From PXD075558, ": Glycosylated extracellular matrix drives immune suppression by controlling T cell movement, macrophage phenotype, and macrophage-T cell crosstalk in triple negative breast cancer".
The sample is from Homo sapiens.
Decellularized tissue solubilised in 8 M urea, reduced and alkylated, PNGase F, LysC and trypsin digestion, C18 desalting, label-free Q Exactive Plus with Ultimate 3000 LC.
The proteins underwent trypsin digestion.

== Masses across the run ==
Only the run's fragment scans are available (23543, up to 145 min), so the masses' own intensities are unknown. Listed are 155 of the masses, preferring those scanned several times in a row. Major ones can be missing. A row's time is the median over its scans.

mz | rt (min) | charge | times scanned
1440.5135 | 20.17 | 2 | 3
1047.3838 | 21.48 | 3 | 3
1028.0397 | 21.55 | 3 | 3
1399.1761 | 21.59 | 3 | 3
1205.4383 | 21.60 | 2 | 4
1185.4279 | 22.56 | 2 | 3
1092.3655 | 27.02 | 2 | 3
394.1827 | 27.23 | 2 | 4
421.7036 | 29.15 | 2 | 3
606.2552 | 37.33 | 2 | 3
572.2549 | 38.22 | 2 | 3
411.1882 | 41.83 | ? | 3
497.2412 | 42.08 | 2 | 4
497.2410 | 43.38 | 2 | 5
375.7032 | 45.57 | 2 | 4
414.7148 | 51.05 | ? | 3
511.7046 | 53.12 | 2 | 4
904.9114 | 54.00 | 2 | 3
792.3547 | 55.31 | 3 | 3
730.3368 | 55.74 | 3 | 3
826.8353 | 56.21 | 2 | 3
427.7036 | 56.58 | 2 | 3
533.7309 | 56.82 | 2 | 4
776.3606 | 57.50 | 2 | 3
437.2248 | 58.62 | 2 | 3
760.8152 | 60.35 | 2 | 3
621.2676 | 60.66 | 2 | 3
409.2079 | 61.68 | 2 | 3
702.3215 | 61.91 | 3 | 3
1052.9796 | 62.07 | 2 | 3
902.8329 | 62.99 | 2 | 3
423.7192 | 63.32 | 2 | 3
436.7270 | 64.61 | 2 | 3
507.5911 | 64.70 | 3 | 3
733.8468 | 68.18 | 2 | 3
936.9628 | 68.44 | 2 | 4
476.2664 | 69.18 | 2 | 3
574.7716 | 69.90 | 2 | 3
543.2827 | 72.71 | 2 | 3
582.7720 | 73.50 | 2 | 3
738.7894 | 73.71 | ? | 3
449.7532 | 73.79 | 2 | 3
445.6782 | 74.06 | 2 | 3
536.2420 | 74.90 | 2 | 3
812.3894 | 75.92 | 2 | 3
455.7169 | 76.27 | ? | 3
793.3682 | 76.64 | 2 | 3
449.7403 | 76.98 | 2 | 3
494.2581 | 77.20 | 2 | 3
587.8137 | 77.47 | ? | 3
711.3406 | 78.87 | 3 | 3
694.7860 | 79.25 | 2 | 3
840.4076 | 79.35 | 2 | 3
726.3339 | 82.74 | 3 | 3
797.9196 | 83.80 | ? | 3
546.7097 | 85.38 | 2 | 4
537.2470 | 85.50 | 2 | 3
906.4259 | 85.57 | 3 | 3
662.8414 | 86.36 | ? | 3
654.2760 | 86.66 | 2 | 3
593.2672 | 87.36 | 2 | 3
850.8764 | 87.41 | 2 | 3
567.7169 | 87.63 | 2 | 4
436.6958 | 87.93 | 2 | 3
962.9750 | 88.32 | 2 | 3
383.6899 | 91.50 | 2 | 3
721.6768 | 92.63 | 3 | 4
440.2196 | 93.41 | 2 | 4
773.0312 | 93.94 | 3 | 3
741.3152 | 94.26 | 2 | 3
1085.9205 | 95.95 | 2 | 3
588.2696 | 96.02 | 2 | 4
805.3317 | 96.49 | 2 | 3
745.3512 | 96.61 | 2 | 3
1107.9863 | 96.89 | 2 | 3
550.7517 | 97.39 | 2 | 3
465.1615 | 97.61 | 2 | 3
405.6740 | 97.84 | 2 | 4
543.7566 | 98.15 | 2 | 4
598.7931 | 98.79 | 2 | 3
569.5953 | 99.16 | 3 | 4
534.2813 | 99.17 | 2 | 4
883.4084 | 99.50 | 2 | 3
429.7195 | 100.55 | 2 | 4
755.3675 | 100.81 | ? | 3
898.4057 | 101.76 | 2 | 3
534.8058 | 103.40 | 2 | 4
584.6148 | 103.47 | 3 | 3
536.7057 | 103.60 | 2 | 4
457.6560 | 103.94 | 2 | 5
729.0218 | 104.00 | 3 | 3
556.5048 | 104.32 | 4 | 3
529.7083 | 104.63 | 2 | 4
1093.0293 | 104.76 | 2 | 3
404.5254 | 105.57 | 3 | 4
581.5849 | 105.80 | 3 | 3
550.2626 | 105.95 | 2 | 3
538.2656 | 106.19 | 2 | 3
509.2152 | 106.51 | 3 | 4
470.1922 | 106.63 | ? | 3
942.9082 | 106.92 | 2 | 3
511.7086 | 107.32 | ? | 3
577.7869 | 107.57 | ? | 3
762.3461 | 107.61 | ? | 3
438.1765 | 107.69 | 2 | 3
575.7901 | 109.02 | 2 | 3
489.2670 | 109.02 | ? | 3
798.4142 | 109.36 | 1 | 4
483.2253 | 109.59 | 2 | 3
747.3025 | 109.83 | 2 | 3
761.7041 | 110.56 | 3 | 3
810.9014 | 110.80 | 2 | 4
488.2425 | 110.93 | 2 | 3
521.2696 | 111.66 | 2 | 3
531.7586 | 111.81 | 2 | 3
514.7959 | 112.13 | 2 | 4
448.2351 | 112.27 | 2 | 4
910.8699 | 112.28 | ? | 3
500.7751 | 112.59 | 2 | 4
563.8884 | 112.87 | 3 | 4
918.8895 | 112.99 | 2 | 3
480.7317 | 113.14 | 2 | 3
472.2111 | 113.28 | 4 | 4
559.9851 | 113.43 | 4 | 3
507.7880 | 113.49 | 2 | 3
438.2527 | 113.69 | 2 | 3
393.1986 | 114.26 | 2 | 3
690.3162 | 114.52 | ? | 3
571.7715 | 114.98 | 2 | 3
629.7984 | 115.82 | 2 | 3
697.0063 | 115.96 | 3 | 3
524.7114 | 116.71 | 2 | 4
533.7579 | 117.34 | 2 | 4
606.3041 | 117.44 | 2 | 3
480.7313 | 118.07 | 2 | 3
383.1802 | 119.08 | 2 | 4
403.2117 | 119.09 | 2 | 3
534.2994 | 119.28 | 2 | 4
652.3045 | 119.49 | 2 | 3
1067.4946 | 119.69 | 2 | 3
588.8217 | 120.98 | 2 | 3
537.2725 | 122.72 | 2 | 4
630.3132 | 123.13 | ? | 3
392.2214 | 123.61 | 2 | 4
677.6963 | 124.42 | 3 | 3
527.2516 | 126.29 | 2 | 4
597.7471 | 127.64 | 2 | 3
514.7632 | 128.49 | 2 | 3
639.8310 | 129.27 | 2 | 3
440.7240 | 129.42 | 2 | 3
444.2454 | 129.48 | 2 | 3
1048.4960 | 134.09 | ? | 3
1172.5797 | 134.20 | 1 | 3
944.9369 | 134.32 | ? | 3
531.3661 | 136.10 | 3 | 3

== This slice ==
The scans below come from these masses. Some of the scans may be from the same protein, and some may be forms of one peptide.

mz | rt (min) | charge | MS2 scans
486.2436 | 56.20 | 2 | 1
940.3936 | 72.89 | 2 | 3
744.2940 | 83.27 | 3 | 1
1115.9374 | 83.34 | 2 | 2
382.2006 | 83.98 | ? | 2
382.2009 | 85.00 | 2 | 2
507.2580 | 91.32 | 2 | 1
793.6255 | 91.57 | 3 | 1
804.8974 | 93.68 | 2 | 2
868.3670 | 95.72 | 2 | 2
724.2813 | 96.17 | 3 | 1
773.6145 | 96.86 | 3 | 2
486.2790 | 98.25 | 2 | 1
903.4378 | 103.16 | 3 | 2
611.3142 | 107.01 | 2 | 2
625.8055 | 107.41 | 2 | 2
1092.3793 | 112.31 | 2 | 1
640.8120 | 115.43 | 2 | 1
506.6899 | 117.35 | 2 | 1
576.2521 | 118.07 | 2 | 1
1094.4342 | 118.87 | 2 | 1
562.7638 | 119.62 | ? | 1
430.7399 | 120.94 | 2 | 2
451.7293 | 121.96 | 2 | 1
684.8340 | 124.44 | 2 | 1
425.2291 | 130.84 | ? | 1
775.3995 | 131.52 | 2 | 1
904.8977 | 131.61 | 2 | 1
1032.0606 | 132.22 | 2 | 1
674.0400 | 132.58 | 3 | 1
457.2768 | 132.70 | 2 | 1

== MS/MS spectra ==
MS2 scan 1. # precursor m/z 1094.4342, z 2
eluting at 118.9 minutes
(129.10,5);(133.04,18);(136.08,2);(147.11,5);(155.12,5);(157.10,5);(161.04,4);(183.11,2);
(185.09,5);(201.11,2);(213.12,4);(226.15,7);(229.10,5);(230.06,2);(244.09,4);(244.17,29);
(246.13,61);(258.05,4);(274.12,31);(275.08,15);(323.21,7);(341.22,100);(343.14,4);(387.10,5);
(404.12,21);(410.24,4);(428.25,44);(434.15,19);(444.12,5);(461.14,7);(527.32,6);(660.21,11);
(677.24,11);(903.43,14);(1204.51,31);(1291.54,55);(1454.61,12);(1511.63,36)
Best hit: C(+57.02)IC(+57.02)NEGYSGEDC(+57.02)SEVSPPK
ID confidence: 99%
Runners-up: none in contention
Peak annotations:
341.22 → y3+
246.13 → a2+
1291.54 → y12+
428.25 → y4+
1511.63 → y14+
1204.51 → y11+
274.12 → b2+
244.17 → y2+
404.12 → int. C(+57.02)NE
434.15 → b3+
133.04 → a1+
275.08 → int. C(+57.02)N
903.43 → y8+
1454.61 → y13+
660.21 → b5-NH3+
677.24 → b5+
323.21 → y3-H2O+
226.15 → y2-H2O+
461.14 → int. C(+57.02)NEG
527.32 → y5+
147.11 → y1+
157.10 → int. SP-CO
185.09 → int. SP
129.10 → y1-H2O+
244.09 → int. NE
410.24 → y4-H2O+
136.08 → imm Y

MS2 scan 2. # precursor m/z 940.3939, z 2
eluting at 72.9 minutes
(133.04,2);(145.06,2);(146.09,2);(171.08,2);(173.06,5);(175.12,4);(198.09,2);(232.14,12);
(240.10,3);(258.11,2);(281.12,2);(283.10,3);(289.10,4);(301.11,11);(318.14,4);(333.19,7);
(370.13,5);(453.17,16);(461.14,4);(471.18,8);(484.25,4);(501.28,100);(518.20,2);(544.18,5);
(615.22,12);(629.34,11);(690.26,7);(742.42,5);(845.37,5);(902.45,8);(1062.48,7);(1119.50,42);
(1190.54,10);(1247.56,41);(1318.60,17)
Best hit: (+43.01)-EQC(+57.02)TAGAGC(+57.02)C(+57.02)LQPATGR
ID confidence: 90%
Runners-up: none in contention
Peak annotations:
501.28 → y5+
1119.50 → y10+
1247.56 → y12+
1318.60 → y13+
232.14 → y2+
615.22 → b5-H2O+
629.34 → y6+
301.11 → b2+
1190.54 → y11+
902.45 → y8+
690.26 → b6+
333.19 → y3+
1062.48 → y9+
845.37 → y16-H2O++
742.42 → y7+
173.06 → b1+
544.18 → b4-H2O+
484.25 → y5-NH3+
175.12 → y1+
289.10 → int. QC(+57.02)
283.10 → b2-H2O+
133.04 → imm C(cam)
145.06 → a1+

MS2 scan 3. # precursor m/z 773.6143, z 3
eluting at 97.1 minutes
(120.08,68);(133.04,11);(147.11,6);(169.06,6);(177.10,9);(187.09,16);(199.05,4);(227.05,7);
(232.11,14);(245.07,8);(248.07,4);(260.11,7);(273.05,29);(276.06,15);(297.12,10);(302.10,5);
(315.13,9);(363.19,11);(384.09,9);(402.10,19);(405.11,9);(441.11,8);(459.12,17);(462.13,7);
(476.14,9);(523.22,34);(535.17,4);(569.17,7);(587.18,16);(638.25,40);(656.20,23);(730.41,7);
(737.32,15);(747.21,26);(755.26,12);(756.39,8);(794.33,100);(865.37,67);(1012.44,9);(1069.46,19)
Best hit: C(+39.99)EEGQC(+57.02)VC(+57.02)DEGFAGVDC(+57.02)SEK
ID confidence: 75%
Runners-up: none in contention
Peak annotations:
794.33 → y7+
120.08 → imm F
865.37 → y8+
638.25 → y5+
523.22 → y4+
273.05 → b2+
747.21 → b6+
402.10 → b3+
1069.46 → y10+
459.12 → b4+
587.18 → b5+
276.06 → int. C(+57.02)D
737.32 → y6+
232.11 → int. C(+57.02)V-CO
133.04 → imm C(cam)
363.19 → y3+
297.12 → int. EGQ-H2O
405.11 → int. C(+57.02)DE
315.13 → int. EGQ
1012.44 → y9+
384.09 → b3-H2O+
441.11 → b4-H2O+
569.17 → b5-H2O+
462.13 → int. C(+57.02)DEG
260.11 → int. C(+57.02)V
147.11 → y1+
302.10 → int. DEG
535.17 → int. C(+57.02)VC(+57.02)D
248.07 → int. C(+57.02)S

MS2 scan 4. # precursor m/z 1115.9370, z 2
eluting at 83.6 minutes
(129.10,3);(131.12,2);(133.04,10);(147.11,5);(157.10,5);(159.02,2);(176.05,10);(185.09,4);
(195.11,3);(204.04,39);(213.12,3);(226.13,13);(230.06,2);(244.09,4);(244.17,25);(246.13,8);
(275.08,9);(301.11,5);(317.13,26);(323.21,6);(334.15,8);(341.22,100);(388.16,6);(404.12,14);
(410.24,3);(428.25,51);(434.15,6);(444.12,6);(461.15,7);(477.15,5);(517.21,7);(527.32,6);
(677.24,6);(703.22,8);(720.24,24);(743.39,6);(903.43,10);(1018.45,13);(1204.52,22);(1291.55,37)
Against scan 1, this peptide measures about 43.01 Da heavier. Shared peaks include that scan's y1+, y2+, y3+, y4+, y5+, y8+, y11+ and y12+. Shifted by that mass: scan 1's b2+ to 317.13, b3+ to 477.15, b5+ to 720.24.
Best hit: (+43.01)-C(+57.02)IC(+57.02)NEGYSGEDC(+57.02)SEVSPPK
ID confidence: 90%
Runners-up: none in contention
Peak annotations:
341.22 → y3+
428.25 → y4+
204.04 → b1+
1291.55 → y12+
317.13 → b2+
244.17 → y2+
720.24 → b5+
1204.52 → y11+
404.12 → int. C(+57.02)NE
1018.45 → y9+
133.04 → imm C(cam)
903.43 → y8+
176.05 → a1+
275.08 → int. C(+57.02)N
703.22 → b5-NH3+
461.15 → int. C(+57.02)NEG
517.21 → int. IC(+57.02)NE
527.32 → y5+
388.16 → int. IC(+57.02)N
743.39 → y7+
323.21 → y3-H2O+
477.15 → b3+
301.11 → int. NEG
147.11 → y1+
157.10 → int. SP-CO
244.09 → int. NE
185.09 → int. SP
410.24 → y4-H2O+
195.11 → int. PP
129.10 → y1-H2O+

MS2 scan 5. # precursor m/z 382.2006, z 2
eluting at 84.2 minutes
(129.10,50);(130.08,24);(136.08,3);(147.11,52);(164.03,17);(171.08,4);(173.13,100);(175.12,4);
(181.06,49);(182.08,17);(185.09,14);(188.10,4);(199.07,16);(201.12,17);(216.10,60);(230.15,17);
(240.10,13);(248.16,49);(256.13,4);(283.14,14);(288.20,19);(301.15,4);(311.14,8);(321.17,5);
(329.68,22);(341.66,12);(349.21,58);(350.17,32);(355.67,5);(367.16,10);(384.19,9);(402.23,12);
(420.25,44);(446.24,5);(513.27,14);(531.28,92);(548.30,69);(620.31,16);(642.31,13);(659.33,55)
Best hit: SQQATTK
ID confidence: 98%
Runners-up: none in contention
Peak annotations:
531.28 → y5-NH3+
548.30 → y5+
216.10 → b2+
349.21 → y3+
659.33 → y6-NH3+
147.11 → y1+
129.10 → y1-H2O+
248.16 → y2+
420.25 → y4+
130.08 → y1-NH3+
329.68 → y6-H2O++
230.15 → y2-H2O+
199.07 → b2-NH3+
283.14 → int. QAT-H2O
402.23 → y4-H2O+
188.10 → a2+
301.15 → int. QAT

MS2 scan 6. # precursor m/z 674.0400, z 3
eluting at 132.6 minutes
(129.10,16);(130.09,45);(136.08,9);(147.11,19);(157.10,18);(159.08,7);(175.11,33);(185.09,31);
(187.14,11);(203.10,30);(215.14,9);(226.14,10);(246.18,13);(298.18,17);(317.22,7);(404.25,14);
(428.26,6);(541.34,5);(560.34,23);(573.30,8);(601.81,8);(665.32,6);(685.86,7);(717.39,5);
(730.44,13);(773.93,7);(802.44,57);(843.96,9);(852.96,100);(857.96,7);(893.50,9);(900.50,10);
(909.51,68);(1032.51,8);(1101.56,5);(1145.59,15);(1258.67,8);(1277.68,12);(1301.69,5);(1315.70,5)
Best hit: TTLTGLRPGTEYGIGVSAVK
ID confidence: 99%
Runners-up: none in contention
Peak annotations:
852.96 → y17++
909.51 → y18++
802.44 → y16++
130.09 → y1-NH3+
175.11 → a2+
185.09 → b2-H2O+
203.10 → b2+
560.34 → y6+
147.11 → y1+
157.10 → int. GV
298.18 → b3-H2O+
129.10 → y1-H2O+
404.25 → y4+
246.18 → y2+
730.44 → y8+
1277.68 → y13+
187.14 → int. TL-CO
900.50 → y18-H2O++
215.14 → int. TL
136.08 → imm Y
893.50 → y9+
843.96 → y17-H2O++
317.22 → y3+
159.08 → int. TG
773.93 → y15++
428.26 → int. TGLR
717.39 → y14++

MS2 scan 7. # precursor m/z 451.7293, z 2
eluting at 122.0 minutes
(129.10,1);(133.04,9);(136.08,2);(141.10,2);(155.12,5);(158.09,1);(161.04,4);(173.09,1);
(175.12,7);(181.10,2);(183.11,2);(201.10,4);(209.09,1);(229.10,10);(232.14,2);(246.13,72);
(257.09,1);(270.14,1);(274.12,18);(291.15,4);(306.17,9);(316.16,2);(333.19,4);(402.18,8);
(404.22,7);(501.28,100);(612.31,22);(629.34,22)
Relative to scan 2, this peptide measures about 977.33 Da lighter. Shared peaks include scan 2's y1+, y2+, y3+, y5+ and y6+.
Best hit: C(+57.02)LQPATGR
ID confidence: 99%
Runners-up: none in contention
Peak annotations:
501.28 → y5+
246.13 → a2+
612.31 → y6-NH3+
629.34 → y6+
274.12 → b2+
306.17 → y6-H2O++
133.04 → a1+
402.18 → b3+
175.12 → y1+
404.22 → y4+
333.19 → y3+
232.14 → y2+
316.16 → y3-NH3+
173.09 → int. AT
270.14 → int. PAT
158.09 → y1-NH3+

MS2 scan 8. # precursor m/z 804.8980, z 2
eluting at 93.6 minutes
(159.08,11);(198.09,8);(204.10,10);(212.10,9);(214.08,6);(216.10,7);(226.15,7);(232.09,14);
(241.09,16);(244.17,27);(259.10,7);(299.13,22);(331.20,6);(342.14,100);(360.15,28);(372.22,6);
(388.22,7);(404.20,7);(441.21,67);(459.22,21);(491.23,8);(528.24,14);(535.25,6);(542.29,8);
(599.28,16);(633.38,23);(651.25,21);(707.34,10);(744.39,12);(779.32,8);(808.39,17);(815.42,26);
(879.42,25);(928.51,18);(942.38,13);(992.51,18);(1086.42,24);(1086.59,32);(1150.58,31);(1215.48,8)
Best hit: (+43.01)-SQTVSAIATTAM(+15.99)GSPK
ID confidence: 90%
Runners-up: none in contention
Peak annotations:
342.14 → b3-H2O+
441.21 → b4-H2O+
1150.58 → y12+
360.15 → b3+
244.17 → y2+
815.42 → y9-CH4SO+
879.42 → y9+
459.22 → b4+
928.51 → y10-CH4SO+
992.51 → y10+
808.39 → y8+
599.28 → b6-H2O+
241.09 → b2-H2O+
528.24 → b5-H2O+
744.39 → y8-CH4SO+
159.08 → int. SA
707.34 → y7+
542.29 → y6-CH4SO+
259.10 → b2+
226.15 → y2-H2O+
388.22 → y4+
535.25 → y5+
331.20 → y3+

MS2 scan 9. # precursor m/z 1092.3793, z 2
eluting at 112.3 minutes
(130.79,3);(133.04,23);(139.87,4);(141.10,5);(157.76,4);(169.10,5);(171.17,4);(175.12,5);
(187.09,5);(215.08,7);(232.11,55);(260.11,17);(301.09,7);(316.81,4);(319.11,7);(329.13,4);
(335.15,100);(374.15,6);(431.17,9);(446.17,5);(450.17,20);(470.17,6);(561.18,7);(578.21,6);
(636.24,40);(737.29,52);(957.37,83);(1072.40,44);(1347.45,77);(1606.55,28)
Best hit: C(+57.02)VNGM(+15.99)C(+57.02)VC(+57.02)DDGYTGEDC(+57.02)R
ID confidence: 99%
Runners-up: none in contention
Peak annotations:
335.15 → y2+
957.37 → y8+
1347.45 → y11+
232.11 → a2+
737.29 → y6+
1072.40 → y9+
636.24 → y5+
1606.55 → y13+
133.04 → a1+
450.17 → y3+
260.11 → b2+
431.17 → b4+
561.18 → b5-NH3+
319.11 → int. NGM(+15.99)
578.21 → b5+
374.15 → b3+
175.12 → y1+

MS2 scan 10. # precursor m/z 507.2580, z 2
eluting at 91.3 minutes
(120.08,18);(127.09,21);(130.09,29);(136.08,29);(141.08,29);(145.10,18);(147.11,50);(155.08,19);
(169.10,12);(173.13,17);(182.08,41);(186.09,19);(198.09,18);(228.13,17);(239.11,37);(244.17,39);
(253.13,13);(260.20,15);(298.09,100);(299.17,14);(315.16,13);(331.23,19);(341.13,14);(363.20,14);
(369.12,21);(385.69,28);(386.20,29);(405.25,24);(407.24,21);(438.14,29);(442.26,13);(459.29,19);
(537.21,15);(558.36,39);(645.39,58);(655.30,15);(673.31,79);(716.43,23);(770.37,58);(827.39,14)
Best hit: C(+39.99)GPASVQAIK
ID confidence: 75%
Runners-up: none in contention
Peak annotations:
298.09 → b3+
645.39 → y6+
147.11 → y1+
558.36 → y5+
386.20 → int. ASVQ
130.09 → y1-NH3+
438.14 → b5-H2O+
716.43 → y7+
407.24 → y8++
369.12 → b4+
127.09 → int. GP-CO
155.08 → int. GP
459.29 → y4+
331.23 → y3+
228.13 → int. VQ
260.20 → y2+
537.21 → b6-H2O+
299.17 → int. VQA
341.13 → a4+
442.26 → y4-NH3+
315.16 → int. SVQ
169.10 → int. PA

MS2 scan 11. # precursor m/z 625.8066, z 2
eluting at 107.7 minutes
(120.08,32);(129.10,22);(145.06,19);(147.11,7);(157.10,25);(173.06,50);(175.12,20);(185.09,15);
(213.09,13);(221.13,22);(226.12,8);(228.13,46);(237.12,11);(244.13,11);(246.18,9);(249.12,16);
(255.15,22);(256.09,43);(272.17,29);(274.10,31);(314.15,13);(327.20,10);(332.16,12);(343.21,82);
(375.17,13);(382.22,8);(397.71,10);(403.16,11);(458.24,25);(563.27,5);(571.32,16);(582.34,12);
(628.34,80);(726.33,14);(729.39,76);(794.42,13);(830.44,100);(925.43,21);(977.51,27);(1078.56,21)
Best hit: (+43.01)-ETFTTGLDAPR
ID confidence: 90%
Runners-up: none in contention
Peak annotations:
830.44 → y8+
343.21 → y3+
628.34 → y6+
729.39 → y7+
173.06 → b1+
256.09 → b2-H2O+
120.08 → imm F
274.10 → b2+
272.17 → y2+
977.51 → y9+
458.24 → y4+
221.13 → int. TF-CO
255.15 → y2-NH3+
1078.56 → y10+
175.12 → y1+
145.06 → a1+
249.12 → int. TF
571.32 → y5+
403.16 → b3-H2O+

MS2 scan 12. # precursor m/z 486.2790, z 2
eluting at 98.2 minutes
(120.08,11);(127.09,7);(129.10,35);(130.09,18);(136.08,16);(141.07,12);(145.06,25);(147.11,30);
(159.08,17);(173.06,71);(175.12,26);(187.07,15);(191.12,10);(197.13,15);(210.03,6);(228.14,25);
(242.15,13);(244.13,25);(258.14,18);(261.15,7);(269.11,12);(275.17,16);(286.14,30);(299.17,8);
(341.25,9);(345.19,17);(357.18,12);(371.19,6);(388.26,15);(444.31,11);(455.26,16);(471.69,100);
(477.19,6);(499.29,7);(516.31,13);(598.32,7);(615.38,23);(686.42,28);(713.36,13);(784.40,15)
Best hit: (+43.01)-ELAVQIQK
ID confidence: 90%
Runners-up: none in contention
Peak annotations:
173.06 → b1+
129.10 → y1-H2O+
147.11 → y1+
286.14 → b2+
686.42 → y6+
145.06 → a1+
615.38 → y5+
130.09 → y1-NH3+
258.14 → a2+
275.17 → y2+
388.26 → y3+
516.31 → y4+
357.18 → b3+
299.17 → int. AVQ
499.29 → y4-NH3+

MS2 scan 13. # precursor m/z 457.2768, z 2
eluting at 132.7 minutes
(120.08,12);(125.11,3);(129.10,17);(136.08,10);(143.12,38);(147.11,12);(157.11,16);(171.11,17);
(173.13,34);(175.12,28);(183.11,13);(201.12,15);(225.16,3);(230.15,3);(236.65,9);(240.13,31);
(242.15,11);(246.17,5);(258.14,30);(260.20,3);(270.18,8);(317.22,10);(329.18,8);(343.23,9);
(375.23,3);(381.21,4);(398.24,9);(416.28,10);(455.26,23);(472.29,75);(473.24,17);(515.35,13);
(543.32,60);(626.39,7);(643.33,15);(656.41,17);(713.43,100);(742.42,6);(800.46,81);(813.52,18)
Best hit: LSGLAPSIR
ID confidence: 99%
Runners-up: none in contention
Peak annotations:
713.43 → y7+
800.46 → y8+
472.29 → y4+
543.32 → y5+
143.12 → int. GL-CO
173.13 → a2+
240.13 → b3-H2O+
258.14 → b3+
175.12 → y1+
455.26 → y4-NH3+
171.11 → int. GL
656.41 → y6+
201.12 → b2+
183.11 → b2-H2O+
242.15 → int. GLA
236.65 → y4++
329.18 → int. SGLA
230.15 → a3+

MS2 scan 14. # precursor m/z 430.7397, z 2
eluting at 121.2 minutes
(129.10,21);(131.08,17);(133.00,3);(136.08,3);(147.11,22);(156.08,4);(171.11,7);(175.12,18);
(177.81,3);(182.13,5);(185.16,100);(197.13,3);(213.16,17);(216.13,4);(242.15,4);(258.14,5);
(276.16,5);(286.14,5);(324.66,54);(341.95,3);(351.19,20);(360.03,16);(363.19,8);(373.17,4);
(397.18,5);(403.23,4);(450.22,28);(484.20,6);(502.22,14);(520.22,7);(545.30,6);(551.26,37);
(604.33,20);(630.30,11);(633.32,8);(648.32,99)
Best hit: VIPTSSEK
ID confidence: 99%
Runners-up: none in contention
Peak annotations:
185.16 → a2+
648.32 → y6+
324.66 → y6++
551.26 → y5+
450.22 → y4+
147.11 → y1+
129.10 → y1-H2O+
213.16 → b2+
630.30 → y6-H2O+
363.19 → y3+
276.16 → y2+
258.14 → y2-H2O+
286.14 → int. PTS
373.17 → int. PTSS

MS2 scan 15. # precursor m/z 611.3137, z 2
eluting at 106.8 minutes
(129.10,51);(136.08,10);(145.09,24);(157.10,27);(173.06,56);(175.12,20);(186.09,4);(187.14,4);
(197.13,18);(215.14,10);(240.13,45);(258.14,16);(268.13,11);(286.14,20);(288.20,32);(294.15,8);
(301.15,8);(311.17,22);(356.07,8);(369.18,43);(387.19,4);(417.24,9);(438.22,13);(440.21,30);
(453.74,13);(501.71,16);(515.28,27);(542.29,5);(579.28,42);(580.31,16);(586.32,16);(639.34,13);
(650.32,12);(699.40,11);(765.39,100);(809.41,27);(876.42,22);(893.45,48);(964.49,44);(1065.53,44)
Best hit: (+43.01)-ITAQGQYELR
ID confidence: 85%
Runners-up: none in contention
Peak annotations:
765.39 → y6+
129.10 → a1+
893.45 → y7+
240.13 → b2-H2O+
964.49 → y8+
1065.53 → y9+
288.20 → y2+
440.21 → b4-NH3+
157.10 → b1+
311.17 → b3-H2O+
876.42 → y7-NH3+
175.12 → y1+
580.31 → y4+
258.14 → b2+
438.22 → y7-H2O++
136.08 → imm Y
417.24 → y3+
301.15 → int. TAQ
186.09 → int. QG

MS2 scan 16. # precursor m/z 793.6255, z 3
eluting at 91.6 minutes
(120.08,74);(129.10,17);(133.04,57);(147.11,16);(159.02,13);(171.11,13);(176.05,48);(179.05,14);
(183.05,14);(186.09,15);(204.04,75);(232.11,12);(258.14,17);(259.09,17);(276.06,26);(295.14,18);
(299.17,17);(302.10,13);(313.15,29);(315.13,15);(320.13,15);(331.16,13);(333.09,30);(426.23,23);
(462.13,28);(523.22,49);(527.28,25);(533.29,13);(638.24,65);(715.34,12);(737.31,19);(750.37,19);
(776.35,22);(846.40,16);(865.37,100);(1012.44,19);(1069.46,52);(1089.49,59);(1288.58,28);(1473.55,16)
Best hit: (+43.01)-C(+57.02)EEGQC(+57.02)VC(+57.02)DEGFAGVDC(+57.02)SEK
ID confidence: 90%
Runners-up: none in contention
Peak annotations:
865.37 → y8+
204.04 → b1+
120.08 → imm F
638.24 → y5+
133.04 → imm C(cam)
1069.46 → y10+
523.22 → y4+
176.05 → a1+
333.09 → b2+
462.13 → b3+
276.06 → int. C(+57.02)D
737.31 → y6+
1012.44 → y9+
259.09 → int. EE
258.14 → y2-H2O+
1473.55 → y13+
147.11 → y1+
186.09 → int. GQ
315.13 → int. EGQ
302.10 → int. DEG

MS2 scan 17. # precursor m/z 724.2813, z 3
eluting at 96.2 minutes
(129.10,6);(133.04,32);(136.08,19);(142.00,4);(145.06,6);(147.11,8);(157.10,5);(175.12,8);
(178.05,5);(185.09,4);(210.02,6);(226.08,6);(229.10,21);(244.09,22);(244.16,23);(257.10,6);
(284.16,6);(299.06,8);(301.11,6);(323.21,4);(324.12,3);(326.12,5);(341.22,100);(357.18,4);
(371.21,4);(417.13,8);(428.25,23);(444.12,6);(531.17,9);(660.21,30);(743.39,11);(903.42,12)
Compared with scan 1, this peptide measures about 17.03 Da lighter. The peaks in common include scan 1's y1+, y2+, y3+, y4+ and y8+. Moved by the same mass: that scan's b2+ to 257.10, b3+ to 417.13, b5+ to 660.21.
Best hit: C(+39.99)IC(+57.02)NEGYSGEDC(+57.02)SEVSPPK
ID confidence: 75%
Runners-up: none in contention
Peak annotations:
341.22 → y3+
133.04 → imm C(cam)
660.21 → b5+
428.25 → y4+
244.16 → y2+
244.09 → int. NE
229.10 → a2+
136.08 → imm Y
903.42 → y8+
743.39 → y7+
531.17 → b4+
147.11 → y1+
417.13 → b3+
301.11 → int. NEG
145.06 → int. SG
257.10 → b2+
284.16 → int. VSP
129.10 → y1-H2O+
226.08 → int. NE-H2O
157.10 → int. SP-CO
185.09 → int. SP
323.21 → y3-H2O+

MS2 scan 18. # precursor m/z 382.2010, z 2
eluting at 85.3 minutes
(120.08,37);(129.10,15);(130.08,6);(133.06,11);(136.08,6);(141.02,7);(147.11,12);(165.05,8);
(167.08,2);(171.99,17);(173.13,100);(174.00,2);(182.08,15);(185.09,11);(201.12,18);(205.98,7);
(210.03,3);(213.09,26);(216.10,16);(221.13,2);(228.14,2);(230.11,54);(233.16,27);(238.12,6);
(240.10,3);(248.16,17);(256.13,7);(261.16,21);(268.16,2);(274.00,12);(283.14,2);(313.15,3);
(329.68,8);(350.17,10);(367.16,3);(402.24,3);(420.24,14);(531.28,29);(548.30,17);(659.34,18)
The same precursor as scan 5. Shared peaks include that scan's b2+, y1+, y2+, y4+ and y5+.
Best hit: SQQATTK
ID confidence: 95%
Runners-up: none in contention
Peak annotations:
531.28 → y5-NH3+
659.34 → y6-NH3+
548.30 → y5+
248.16 → y2+
216.10 → b2+
129.10 → y1-H2O+
420.24 → y4+
147.11 → y1+
329.68 → y6-H2O++
130.08 → y1-NH3+
402.24 → y4-H2O+

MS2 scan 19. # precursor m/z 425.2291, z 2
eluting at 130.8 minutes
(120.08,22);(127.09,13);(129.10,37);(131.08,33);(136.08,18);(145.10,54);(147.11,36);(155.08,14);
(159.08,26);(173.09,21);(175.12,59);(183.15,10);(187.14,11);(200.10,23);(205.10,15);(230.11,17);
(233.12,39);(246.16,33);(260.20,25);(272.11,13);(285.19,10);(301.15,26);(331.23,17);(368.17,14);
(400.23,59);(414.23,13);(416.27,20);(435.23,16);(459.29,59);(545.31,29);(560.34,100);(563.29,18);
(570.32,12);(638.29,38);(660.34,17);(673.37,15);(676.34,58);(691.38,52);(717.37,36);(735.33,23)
Best hit: GTMTGAALK
ID confidence: 99%
Runners-up: none in contention
Peak annotations:
560.34 → y6+
459.29 → y5+
691.38 → y7+
129.10 → y1-H2O+
147.11 → y1+
131.08 → a2+
301.15 → int. TGAA
159.08 → b2+
260.20 → y2+
200.10 → int. GAA
230.11 → int. TGA
331.23 → y3+
673.37 → y7-H2O+
272.11 → b3-H2O+

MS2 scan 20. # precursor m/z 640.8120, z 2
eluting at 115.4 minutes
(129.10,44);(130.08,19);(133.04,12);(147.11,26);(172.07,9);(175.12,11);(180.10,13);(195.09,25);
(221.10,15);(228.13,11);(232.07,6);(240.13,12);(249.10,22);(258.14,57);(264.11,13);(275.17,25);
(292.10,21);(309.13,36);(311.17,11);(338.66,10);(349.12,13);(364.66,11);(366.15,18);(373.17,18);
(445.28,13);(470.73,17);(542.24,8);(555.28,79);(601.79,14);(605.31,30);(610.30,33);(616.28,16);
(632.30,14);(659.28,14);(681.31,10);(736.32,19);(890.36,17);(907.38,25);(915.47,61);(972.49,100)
Best hit: (+43.01)-QHGPNVC(+57.02)AVQK
ID confidence: 75%
Runners-up: none in contention
Peak annotations:
972.49 → y9+
555.28 → y10++
915.47 → y8+
258.14 → y2-NH3+
129.10 → y1-H2O+
309.13 → b2+
605.31 → y5+
147.11 → y1+
907.38 → b8+
195.09 → int. HG
275.17 → y2+
292.10 → b2-NH3+
130.08 → y1-NH3+
366.15 → b3+
890.36 → b8-NH3+
659.28 → b6-NH3+
632.30 → precursor-NH3++
445.28 → y4+
349.12 → b3-NH3+
133.04 → imm C(cam)
228.13 → int. VQ
311.17 → int. PNV
338.66 → b6++
172.07 → b1+
232.07 → int. C(+57.02)A

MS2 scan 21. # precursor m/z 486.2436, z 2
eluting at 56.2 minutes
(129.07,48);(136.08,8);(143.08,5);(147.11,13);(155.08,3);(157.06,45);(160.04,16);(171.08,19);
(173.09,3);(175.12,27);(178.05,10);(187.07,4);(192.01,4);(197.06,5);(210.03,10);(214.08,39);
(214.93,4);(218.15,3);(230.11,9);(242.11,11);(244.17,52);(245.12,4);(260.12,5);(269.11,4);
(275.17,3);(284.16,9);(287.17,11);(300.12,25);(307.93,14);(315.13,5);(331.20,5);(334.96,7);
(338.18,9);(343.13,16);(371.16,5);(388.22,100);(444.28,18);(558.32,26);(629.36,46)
Best hit: no peptide assigned

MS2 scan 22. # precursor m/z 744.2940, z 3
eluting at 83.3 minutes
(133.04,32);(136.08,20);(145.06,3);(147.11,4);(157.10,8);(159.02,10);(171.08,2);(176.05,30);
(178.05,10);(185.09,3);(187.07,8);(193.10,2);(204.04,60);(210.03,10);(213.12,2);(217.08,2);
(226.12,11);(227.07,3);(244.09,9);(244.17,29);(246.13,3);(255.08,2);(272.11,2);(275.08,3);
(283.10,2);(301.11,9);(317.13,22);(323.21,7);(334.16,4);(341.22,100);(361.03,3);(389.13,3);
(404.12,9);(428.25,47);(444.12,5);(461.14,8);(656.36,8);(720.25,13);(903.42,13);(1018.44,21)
The same neutral mass as scan 4, in a different charge state and at about the same time. Recurring here: scan 4's b1+, b2+, b5+, y1+, y2+, y3+, y4+ and y8+.
Best hit: (+43.01)-C(+57.02)IC(+57.02)NEGYSGEDC(+57.02)SEVSPPK
ID confidence: 90%
Runners-up: none in contention
Peak annotations:
341.22 → y3+
204.04 → b1+
428.25 → y4+
133.04 → imm C(cam)
176.05 → a1+
244.17 → y2+
317.13 → b2+
136.08 → imm Y
720.25 → b5+
903.42 → y8+
244.09 → int. NE
404.12 → int. C(+57.02)NE
301.11 → int. NEG
656.36 → y6+
461.14 → int. C(+57.02)NEG
157.10 → int. SP-CO
187.07 → int. EG
323.21 → y3-H2O+
147.11 → y1+
389.13 → int. SGED
185.09 → int. SP
275.08 → int. C(+57.02)N
145.06 → int. SG
283.10 → int. NEG-H2O
217.08 → int. SE

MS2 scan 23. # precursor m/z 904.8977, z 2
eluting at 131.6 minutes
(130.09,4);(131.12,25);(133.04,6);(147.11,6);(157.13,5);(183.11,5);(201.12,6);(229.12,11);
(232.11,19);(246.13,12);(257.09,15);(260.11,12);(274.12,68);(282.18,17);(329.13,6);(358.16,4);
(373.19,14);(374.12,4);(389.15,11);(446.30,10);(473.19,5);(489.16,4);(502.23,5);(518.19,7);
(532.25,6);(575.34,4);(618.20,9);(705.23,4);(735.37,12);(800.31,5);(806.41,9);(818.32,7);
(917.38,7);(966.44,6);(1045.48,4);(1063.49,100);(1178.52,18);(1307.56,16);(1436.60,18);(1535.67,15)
Best hit: IC(+57.02)VEEDPC(+57.02)AC(+57.02)ESLVK
ID confidence: 99%
Runners-up: none in contention
Peak annotations:
1063.49 → y9+
274.12 → b2+
232.11 → int. C(+57.02)V-CO
1436.60 → y12+
1178.52 → y10+
1307.56 → y11+
1535.67 → y13+
373.19 → b3+
260.11 → int. C(+57.02)V
246.13 → a2+
735.37 → y6+
389.15 → int. C(+57.02)VE
229.12 → int. VE
446.30 → y4+
618.20 → int. PC(+57.02)AC(+57.02)E
806.41 → y7+
518.19 → int. C(+57.02)VEE
201.12 → int. SL
966.44 → y8+
147.11 → y1+
133.04 → imm C(cam)
532.25 → y9++
329.13 → int. PC(+57.02)A
502.23 → b4+
183.11 → int. SL-H2O
473.19 → int. VEED
575.34 → y5+
705.23 → int. PC(+57.02)AC(+57.02)ES
358.16 → int. VEE
489.16 → int. PC(+57.02)AC(+57.02)
374.12 → int. EED
130.09 → y1-NH3+
1045.48 → y9-H2O+

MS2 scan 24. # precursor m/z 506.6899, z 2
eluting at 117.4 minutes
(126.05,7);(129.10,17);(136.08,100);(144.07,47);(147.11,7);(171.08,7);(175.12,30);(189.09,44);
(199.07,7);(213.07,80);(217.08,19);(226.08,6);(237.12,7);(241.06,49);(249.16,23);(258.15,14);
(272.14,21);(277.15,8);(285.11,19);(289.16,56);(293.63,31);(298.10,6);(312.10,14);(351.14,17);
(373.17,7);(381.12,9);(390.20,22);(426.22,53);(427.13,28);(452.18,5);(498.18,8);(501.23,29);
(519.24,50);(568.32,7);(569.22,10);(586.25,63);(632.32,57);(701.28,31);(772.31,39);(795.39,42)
Best hit: C(+39.99)PADC(+57.02)HNR
ID confidence: 75%
Runners-up: none in contention
Peak annotations:
213.07 → a2+
586.25 → y4+
289.16 → y2+
426.22 → y3+
241.06 → b2+
772.31 → y6+
293.63 → y4++
701.28 → y5+
175.12 → y1+
427.13 → b4+
272.14 → y2-NH3+
285.11 → y4-NH3++
351.14 → y5++
312.10 → b3+
569.22 → y4-NH3+
498.18 → precursor-NH3++
298.10 → int. C(+57.02)H

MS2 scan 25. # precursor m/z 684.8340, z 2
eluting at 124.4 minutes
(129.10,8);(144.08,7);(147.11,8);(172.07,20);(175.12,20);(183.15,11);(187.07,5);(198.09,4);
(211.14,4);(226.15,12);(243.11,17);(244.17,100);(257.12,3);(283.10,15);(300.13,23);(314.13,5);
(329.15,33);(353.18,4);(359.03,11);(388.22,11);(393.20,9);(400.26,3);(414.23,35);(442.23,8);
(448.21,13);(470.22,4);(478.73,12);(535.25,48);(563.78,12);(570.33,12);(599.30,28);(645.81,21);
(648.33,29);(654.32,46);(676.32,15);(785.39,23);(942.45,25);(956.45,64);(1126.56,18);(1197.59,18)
Best hit: (+43.01)-QAGLGNHLSGSER
ID confidence: 90%
Runners-up: none in contention
Peak annotations:
956.45 → y9+
535.25 → y5+
648.33 → y6+
599.30 → y12++
300.13 → b3+
785.39 → y7+
172.07 → b1+
175.12 → y1+
1197.59 → y12+
1126.56 → y11+
243.11 → b2+
283.10 → b3-NH3+
676.32 → precursor-NH3++
448.21 → y4+
563.78 → y11++
478.73 → y9++
393.20 → y7++
144.08 → a1+
470.22 → y9-NH3++

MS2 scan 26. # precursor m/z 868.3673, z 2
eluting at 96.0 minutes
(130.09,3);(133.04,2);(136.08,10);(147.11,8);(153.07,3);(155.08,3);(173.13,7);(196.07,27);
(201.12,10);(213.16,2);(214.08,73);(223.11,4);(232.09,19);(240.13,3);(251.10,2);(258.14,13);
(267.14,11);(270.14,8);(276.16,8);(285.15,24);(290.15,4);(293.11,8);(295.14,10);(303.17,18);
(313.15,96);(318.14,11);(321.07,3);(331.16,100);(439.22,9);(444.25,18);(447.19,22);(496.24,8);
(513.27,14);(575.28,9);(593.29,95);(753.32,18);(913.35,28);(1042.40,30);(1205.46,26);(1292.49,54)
Best hit: (+43.01)-STVISYEC(+57.02)C(+57.02)PGYEK
ID confidence: 90%
Runners-up: none in contention
Peak annotations:
331.16 → b3+
313.15 → b3-H2O+
593.29 → y5+
214.08 → b2-H2O+
1292.49 → y10+
1042.40 → y8+
913.35 → y7+
1205.46 → y9+
447.19 → int. PGYE
232.09 → b2+
444.25 → b4+
303.17 → a3+
753.32 → y6+
513.27 → b5-H2O+
258.14 → y2-H2O+
318.14 → int. PGY
136.08 → imm Y
201.12 → int. TV
439.22 → y3+
575.28 → y5-H2O+
276.16 → y2+
147.11 → y1+
293.11 → int. YE
496.24 → y4+
173.13 → int. TV-CO
223.11 → int. SY-CO
155.08 → int. PG
130.09 → y1-NH3+
321.07 → int. C(+57.02)C(+57.02)
251.10 → int. SY
133.04 → imm C(cam)
213.16 → int. VI

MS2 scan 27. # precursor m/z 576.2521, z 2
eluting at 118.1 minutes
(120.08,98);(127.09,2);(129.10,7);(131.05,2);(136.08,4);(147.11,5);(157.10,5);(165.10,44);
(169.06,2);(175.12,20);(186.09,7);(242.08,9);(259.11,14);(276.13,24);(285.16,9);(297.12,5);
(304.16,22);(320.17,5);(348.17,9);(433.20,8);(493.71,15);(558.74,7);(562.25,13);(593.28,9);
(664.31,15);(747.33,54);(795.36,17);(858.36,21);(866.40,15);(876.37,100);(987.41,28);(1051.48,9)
Best hit: FQEGQEEER
ID confidence: 99%
Runners-up: none in contention
Peak annotations:
876.37 → y7+
120.08 → imm F
747.33 → y6+
987.41 → y8-NH3+
276.13 → b2+
304.16 → y2+
858.36 → y7-H2O+
175.12 → y1+
493.71 → y8-H2O++
259.11 → b2-NH3+
562.25 → y4+
433.20 → y3+
186.09 → int. GQ

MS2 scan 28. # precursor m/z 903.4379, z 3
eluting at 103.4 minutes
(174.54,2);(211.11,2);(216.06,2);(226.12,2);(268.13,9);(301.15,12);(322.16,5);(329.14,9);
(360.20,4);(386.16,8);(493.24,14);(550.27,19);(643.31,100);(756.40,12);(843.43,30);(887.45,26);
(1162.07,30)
Best hit: NIAENTLVPGDRNEHLDAGNSEGQR picked at isotope +2
ID confidence: 20%
Runners-up: EEAQAKAQEAEALYQAC(+57.02)VREANAR picked at isotope +2 [20%]
More than one sequence is compatible with the scan.
Peak annotations for the leading candidate:
643.31 → b6+
887.45 → b16++
756.40 → b7+
360.20 → y3+
211.11 → b2-NH3+

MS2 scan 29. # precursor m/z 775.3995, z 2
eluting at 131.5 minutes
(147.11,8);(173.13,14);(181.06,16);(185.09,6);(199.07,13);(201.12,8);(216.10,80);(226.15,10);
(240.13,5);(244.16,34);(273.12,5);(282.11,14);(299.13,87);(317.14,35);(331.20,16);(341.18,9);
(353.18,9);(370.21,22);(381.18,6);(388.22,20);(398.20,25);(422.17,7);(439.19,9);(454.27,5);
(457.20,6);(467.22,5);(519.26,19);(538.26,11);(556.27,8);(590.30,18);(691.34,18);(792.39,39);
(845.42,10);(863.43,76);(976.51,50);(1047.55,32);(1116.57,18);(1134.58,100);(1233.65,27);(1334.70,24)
Relative to scan 8, the neutral mass is about 59.00 Da lighter. Shared peaks include scan 8's y2+, y3+ and y4+.
Best hit: SQTVSAIATTAMGSPK
ID confidence: 99%
Runners-up: none in contention
Peak annotations:
1134.58 → y12+
299.13 → b3-H2O+
216.10 → b2+
863.43 → y9+
976.51 → y10+
792.39 → y8+
317.14 → b3+
244.16 → y2+
1047.55 → y11+
1233.65 → y13+
398.20 → b4-H2O+
1334.70 → y14+
370.21 → y4-H2O+
388.22 → y4+
519.26 → y5+
1116.57 → y12-H2O+
590.30 → y6+
691.34 → y7+
331.20 → y3+
173.13 → int. TV-CO
199.07 → b2-NH3+
845.42 → y9-H2O+
201.12 → int. TV
147.11 → y1+
556.27 → b6-H2O+
185.09 → int. SP

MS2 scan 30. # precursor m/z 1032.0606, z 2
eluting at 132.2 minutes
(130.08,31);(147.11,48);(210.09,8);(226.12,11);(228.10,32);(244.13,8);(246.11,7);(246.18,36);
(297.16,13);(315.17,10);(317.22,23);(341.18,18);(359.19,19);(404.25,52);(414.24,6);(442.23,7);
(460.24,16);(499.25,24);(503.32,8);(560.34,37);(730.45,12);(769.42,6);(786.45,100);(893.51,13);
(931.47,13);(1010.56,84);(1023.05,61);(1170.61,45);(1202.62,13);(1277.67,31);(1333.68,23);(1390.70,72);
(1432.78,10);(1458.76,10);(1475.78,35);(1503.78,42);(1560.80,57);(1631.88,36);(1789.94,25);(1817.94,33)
Against scan 6, this peptide measures about 43.01 Da heavier. Recurring here: scan 6's y1+, y2+, y3+, y4+, y6+, y8+, y9+ and y13+. Shifted by that mass: that scan's b2+ to 246.11.
Best hit: (+43.01)-TTLTGLRPGTEYGIGVSAVK
ID confidence: 90%
Runners-up: none in contention
Peak annotations:
786.45 → b7+
1390.70 → b13+
1023.05 → precursor-H2O++
1560.80 → b15+
404.25 → y4+
147.11 → y1+
1170.61 → b11+
1503.78 → b14+
560.34 → y6+
246.18 → y2+
1475.78 → a14+
1817.94 → b18+
228.10 → b2-H2O+
1277.67 → y13+
130.08 → y1-NH3+
1789.94 → a18+
499.25 → b5-H2O+
317.22 → y3+
1333.68 → b12+
359.19 → b3+
341.18 → b3-H2O+
460.24 → b4+
893.51 → y9+
730.45 → y8+
226.12 → int. GVS-H2O
315.17 → int. GVSA
244.13 → int. GVS
503.32 → y5+
246.11 → b2+
442.23 → b4-H2O+
769.42 → b7-NH3+

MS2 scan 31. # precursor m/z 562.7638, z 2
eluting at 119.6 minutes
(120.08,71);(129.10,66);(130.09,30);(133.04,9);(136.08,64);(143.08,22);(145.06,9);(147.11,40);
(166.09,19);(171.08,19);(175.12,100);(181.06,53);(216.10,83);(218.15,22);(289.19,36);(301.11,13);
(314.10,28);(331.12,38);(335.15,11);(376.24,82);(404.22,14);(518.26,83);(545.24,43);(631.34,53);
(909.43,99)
Best hit: SQDYINDAAK
ID confidence: 99%
Runners-up: none in contention
Peak annotations:
909.43 → y8+
518.26 → y5+
216.10 → b2+
129.10 → y1-H2O+
136.08 → imm Y
631.34 → y6+
147.11 → y1+
331.12 → b3+
289.19 → y3+
130.09 → y1-NH3+
314.10 → b3-NH3+
218.15 → y2+
143.08 → int. AA
404.22 → y4+
301.11 → int. NDA

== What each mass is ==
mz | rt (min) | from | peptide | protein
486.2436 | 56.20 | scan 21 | unlabelled | -
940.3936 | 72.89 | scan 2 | (+43.01)-EQC(+57.02)TAGAGC(+57.02)C(+57.02)LQPATGR | TNC
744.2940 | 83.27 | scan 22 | (+43.01)-C(+57.02)IC(+57.02)NEGYSGEDC(+57.02)SEVSPPK | TNC
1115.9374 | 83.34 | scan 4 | (+43.01)-C(+57.02)IC(+57.02)NEGYSGEDC(+57.02)SEVSPPK | TNC
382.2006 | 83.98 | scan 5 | SQQATTK | TNC
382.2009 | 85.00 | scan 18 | SQQATTK | TNC
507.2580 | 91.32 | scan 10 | C(+39.99)GPASVQAIK (uncertain) | F13A1, if the peptide is right
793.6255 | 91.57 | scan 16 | (+43.01)-C(+57.02)EEGQC(+57.02)VC(+57.02)DEGFAGVDC(+57.02)SEK | TNC
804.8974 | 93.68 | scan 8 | (+43.01)-SQTVSAIATTAM(+15.99)GSPK | TNC
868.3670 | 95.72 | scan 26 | (+43.01)-STVISYEC(+57.02)C(+57.02)PGYEK | TGFBI
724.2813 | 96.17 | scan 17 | C(+39.99)IC(+57.02)NEGYSGEDC(+57.02)SEVSPPK (uncertain) | TNC, if the peptide is right
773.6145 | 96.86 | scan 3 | C(+39.99)EEGQC(+57.02)VC(+57.02)DEGFAGVDC(+57.02)SEK (uncertain) | TNC, if the peptide is right
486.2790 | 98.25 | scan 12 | (+43.01)-ELAVQIQK | EIF4A3
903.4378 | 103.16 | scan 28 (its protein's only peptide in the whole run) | NIAENTLVPGDRNEHLDAGNSEGQR picked at isotope +2 (only a guess) | XIRP2 (or a close relative), if the peptide is right (rests on one peptide)
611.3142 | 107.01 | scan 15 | (+43.01)-ITAQGQYELR | TNC
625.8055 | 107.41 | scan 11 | (+43.01)-ETFTTGLDAPR | TNC
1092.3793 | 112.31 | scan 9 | C(+57.02)VNGM(+15.99)C(+57.02)VC(+57.02)DDGYTGEDC(+57.02)R | TNC
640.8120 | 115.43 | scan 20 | (+43.01)-QHGPNVC(+57.02)AVQK (uncertain) | TGFBI, if the peptide is right
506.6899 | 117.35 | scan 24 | C(+39.99)PADC(+57.02)HNR (uncertain) | TNC, if the peptide is right
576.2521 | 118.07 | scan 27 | FQEGQEEER | F13A1
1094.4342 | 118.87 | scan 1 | C(+57.02)IC(+57.02)NEGYSGEDC(+57.02)SEVSPPK | TNC
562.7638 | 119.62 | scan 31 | SQDYINDAAK | MATN1
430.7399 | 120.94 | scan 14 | VIPTSSEK | MXRA5
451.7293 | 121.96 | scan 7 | C(+57.02)LQPATGR | TNC (or a close relative)
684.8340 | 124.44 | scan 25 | (+43.01)-QAGLGNHLSGSER | TGFBI
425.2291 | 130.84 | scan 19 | GTMTGAALK | MATN1
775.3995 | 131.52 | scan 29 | SQTVSAIATTAMGSPK | TNC
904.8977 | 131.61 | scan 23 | IC(+57.02)VEEDPC(+57.02)AC(+57.02)ESLVK | MATN1
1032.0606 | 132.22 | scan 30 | (+43.01)-TTLTGLRPGTEYGIGVSAVK | TNC
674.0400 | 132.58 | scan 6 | TTLTGLRPGTEYGIGVSAVK | TNC
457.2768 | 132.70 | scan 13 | LSGLAPSIR | TNC

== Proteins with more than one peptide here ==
- Scans 1, 2, 4, 5, 6, 7, 8, 9, 11, 13, 15, 16, 18, 22, 29 and 30: 11 peptides of Tenascin (TNC, P24821). These scans cover residues 138-154, 356-375, 480-497, 609-627, 887-897, 943-969, 1508-1516, 1699-1714 and 2064-2073 of its 2201 residues. 1 of the peptides could also come from a close relative. Scans 3, 17 and 24 may belong here too.
- Scans 19, 23 and 31: 3 peptides of Matrilin-1 (MATN1, P21941). These scans cover residues 351-359, 388-397 and 451-465 of its 496 residues.
- Scans 25 and 26: 2 peptides of Transforming growth factor-beta-induced protein ig-h3 (TGFBI, Q15582). These scans cover residues 77-90 and 397-409 of its 683 residues. Scan 20 may belong here too.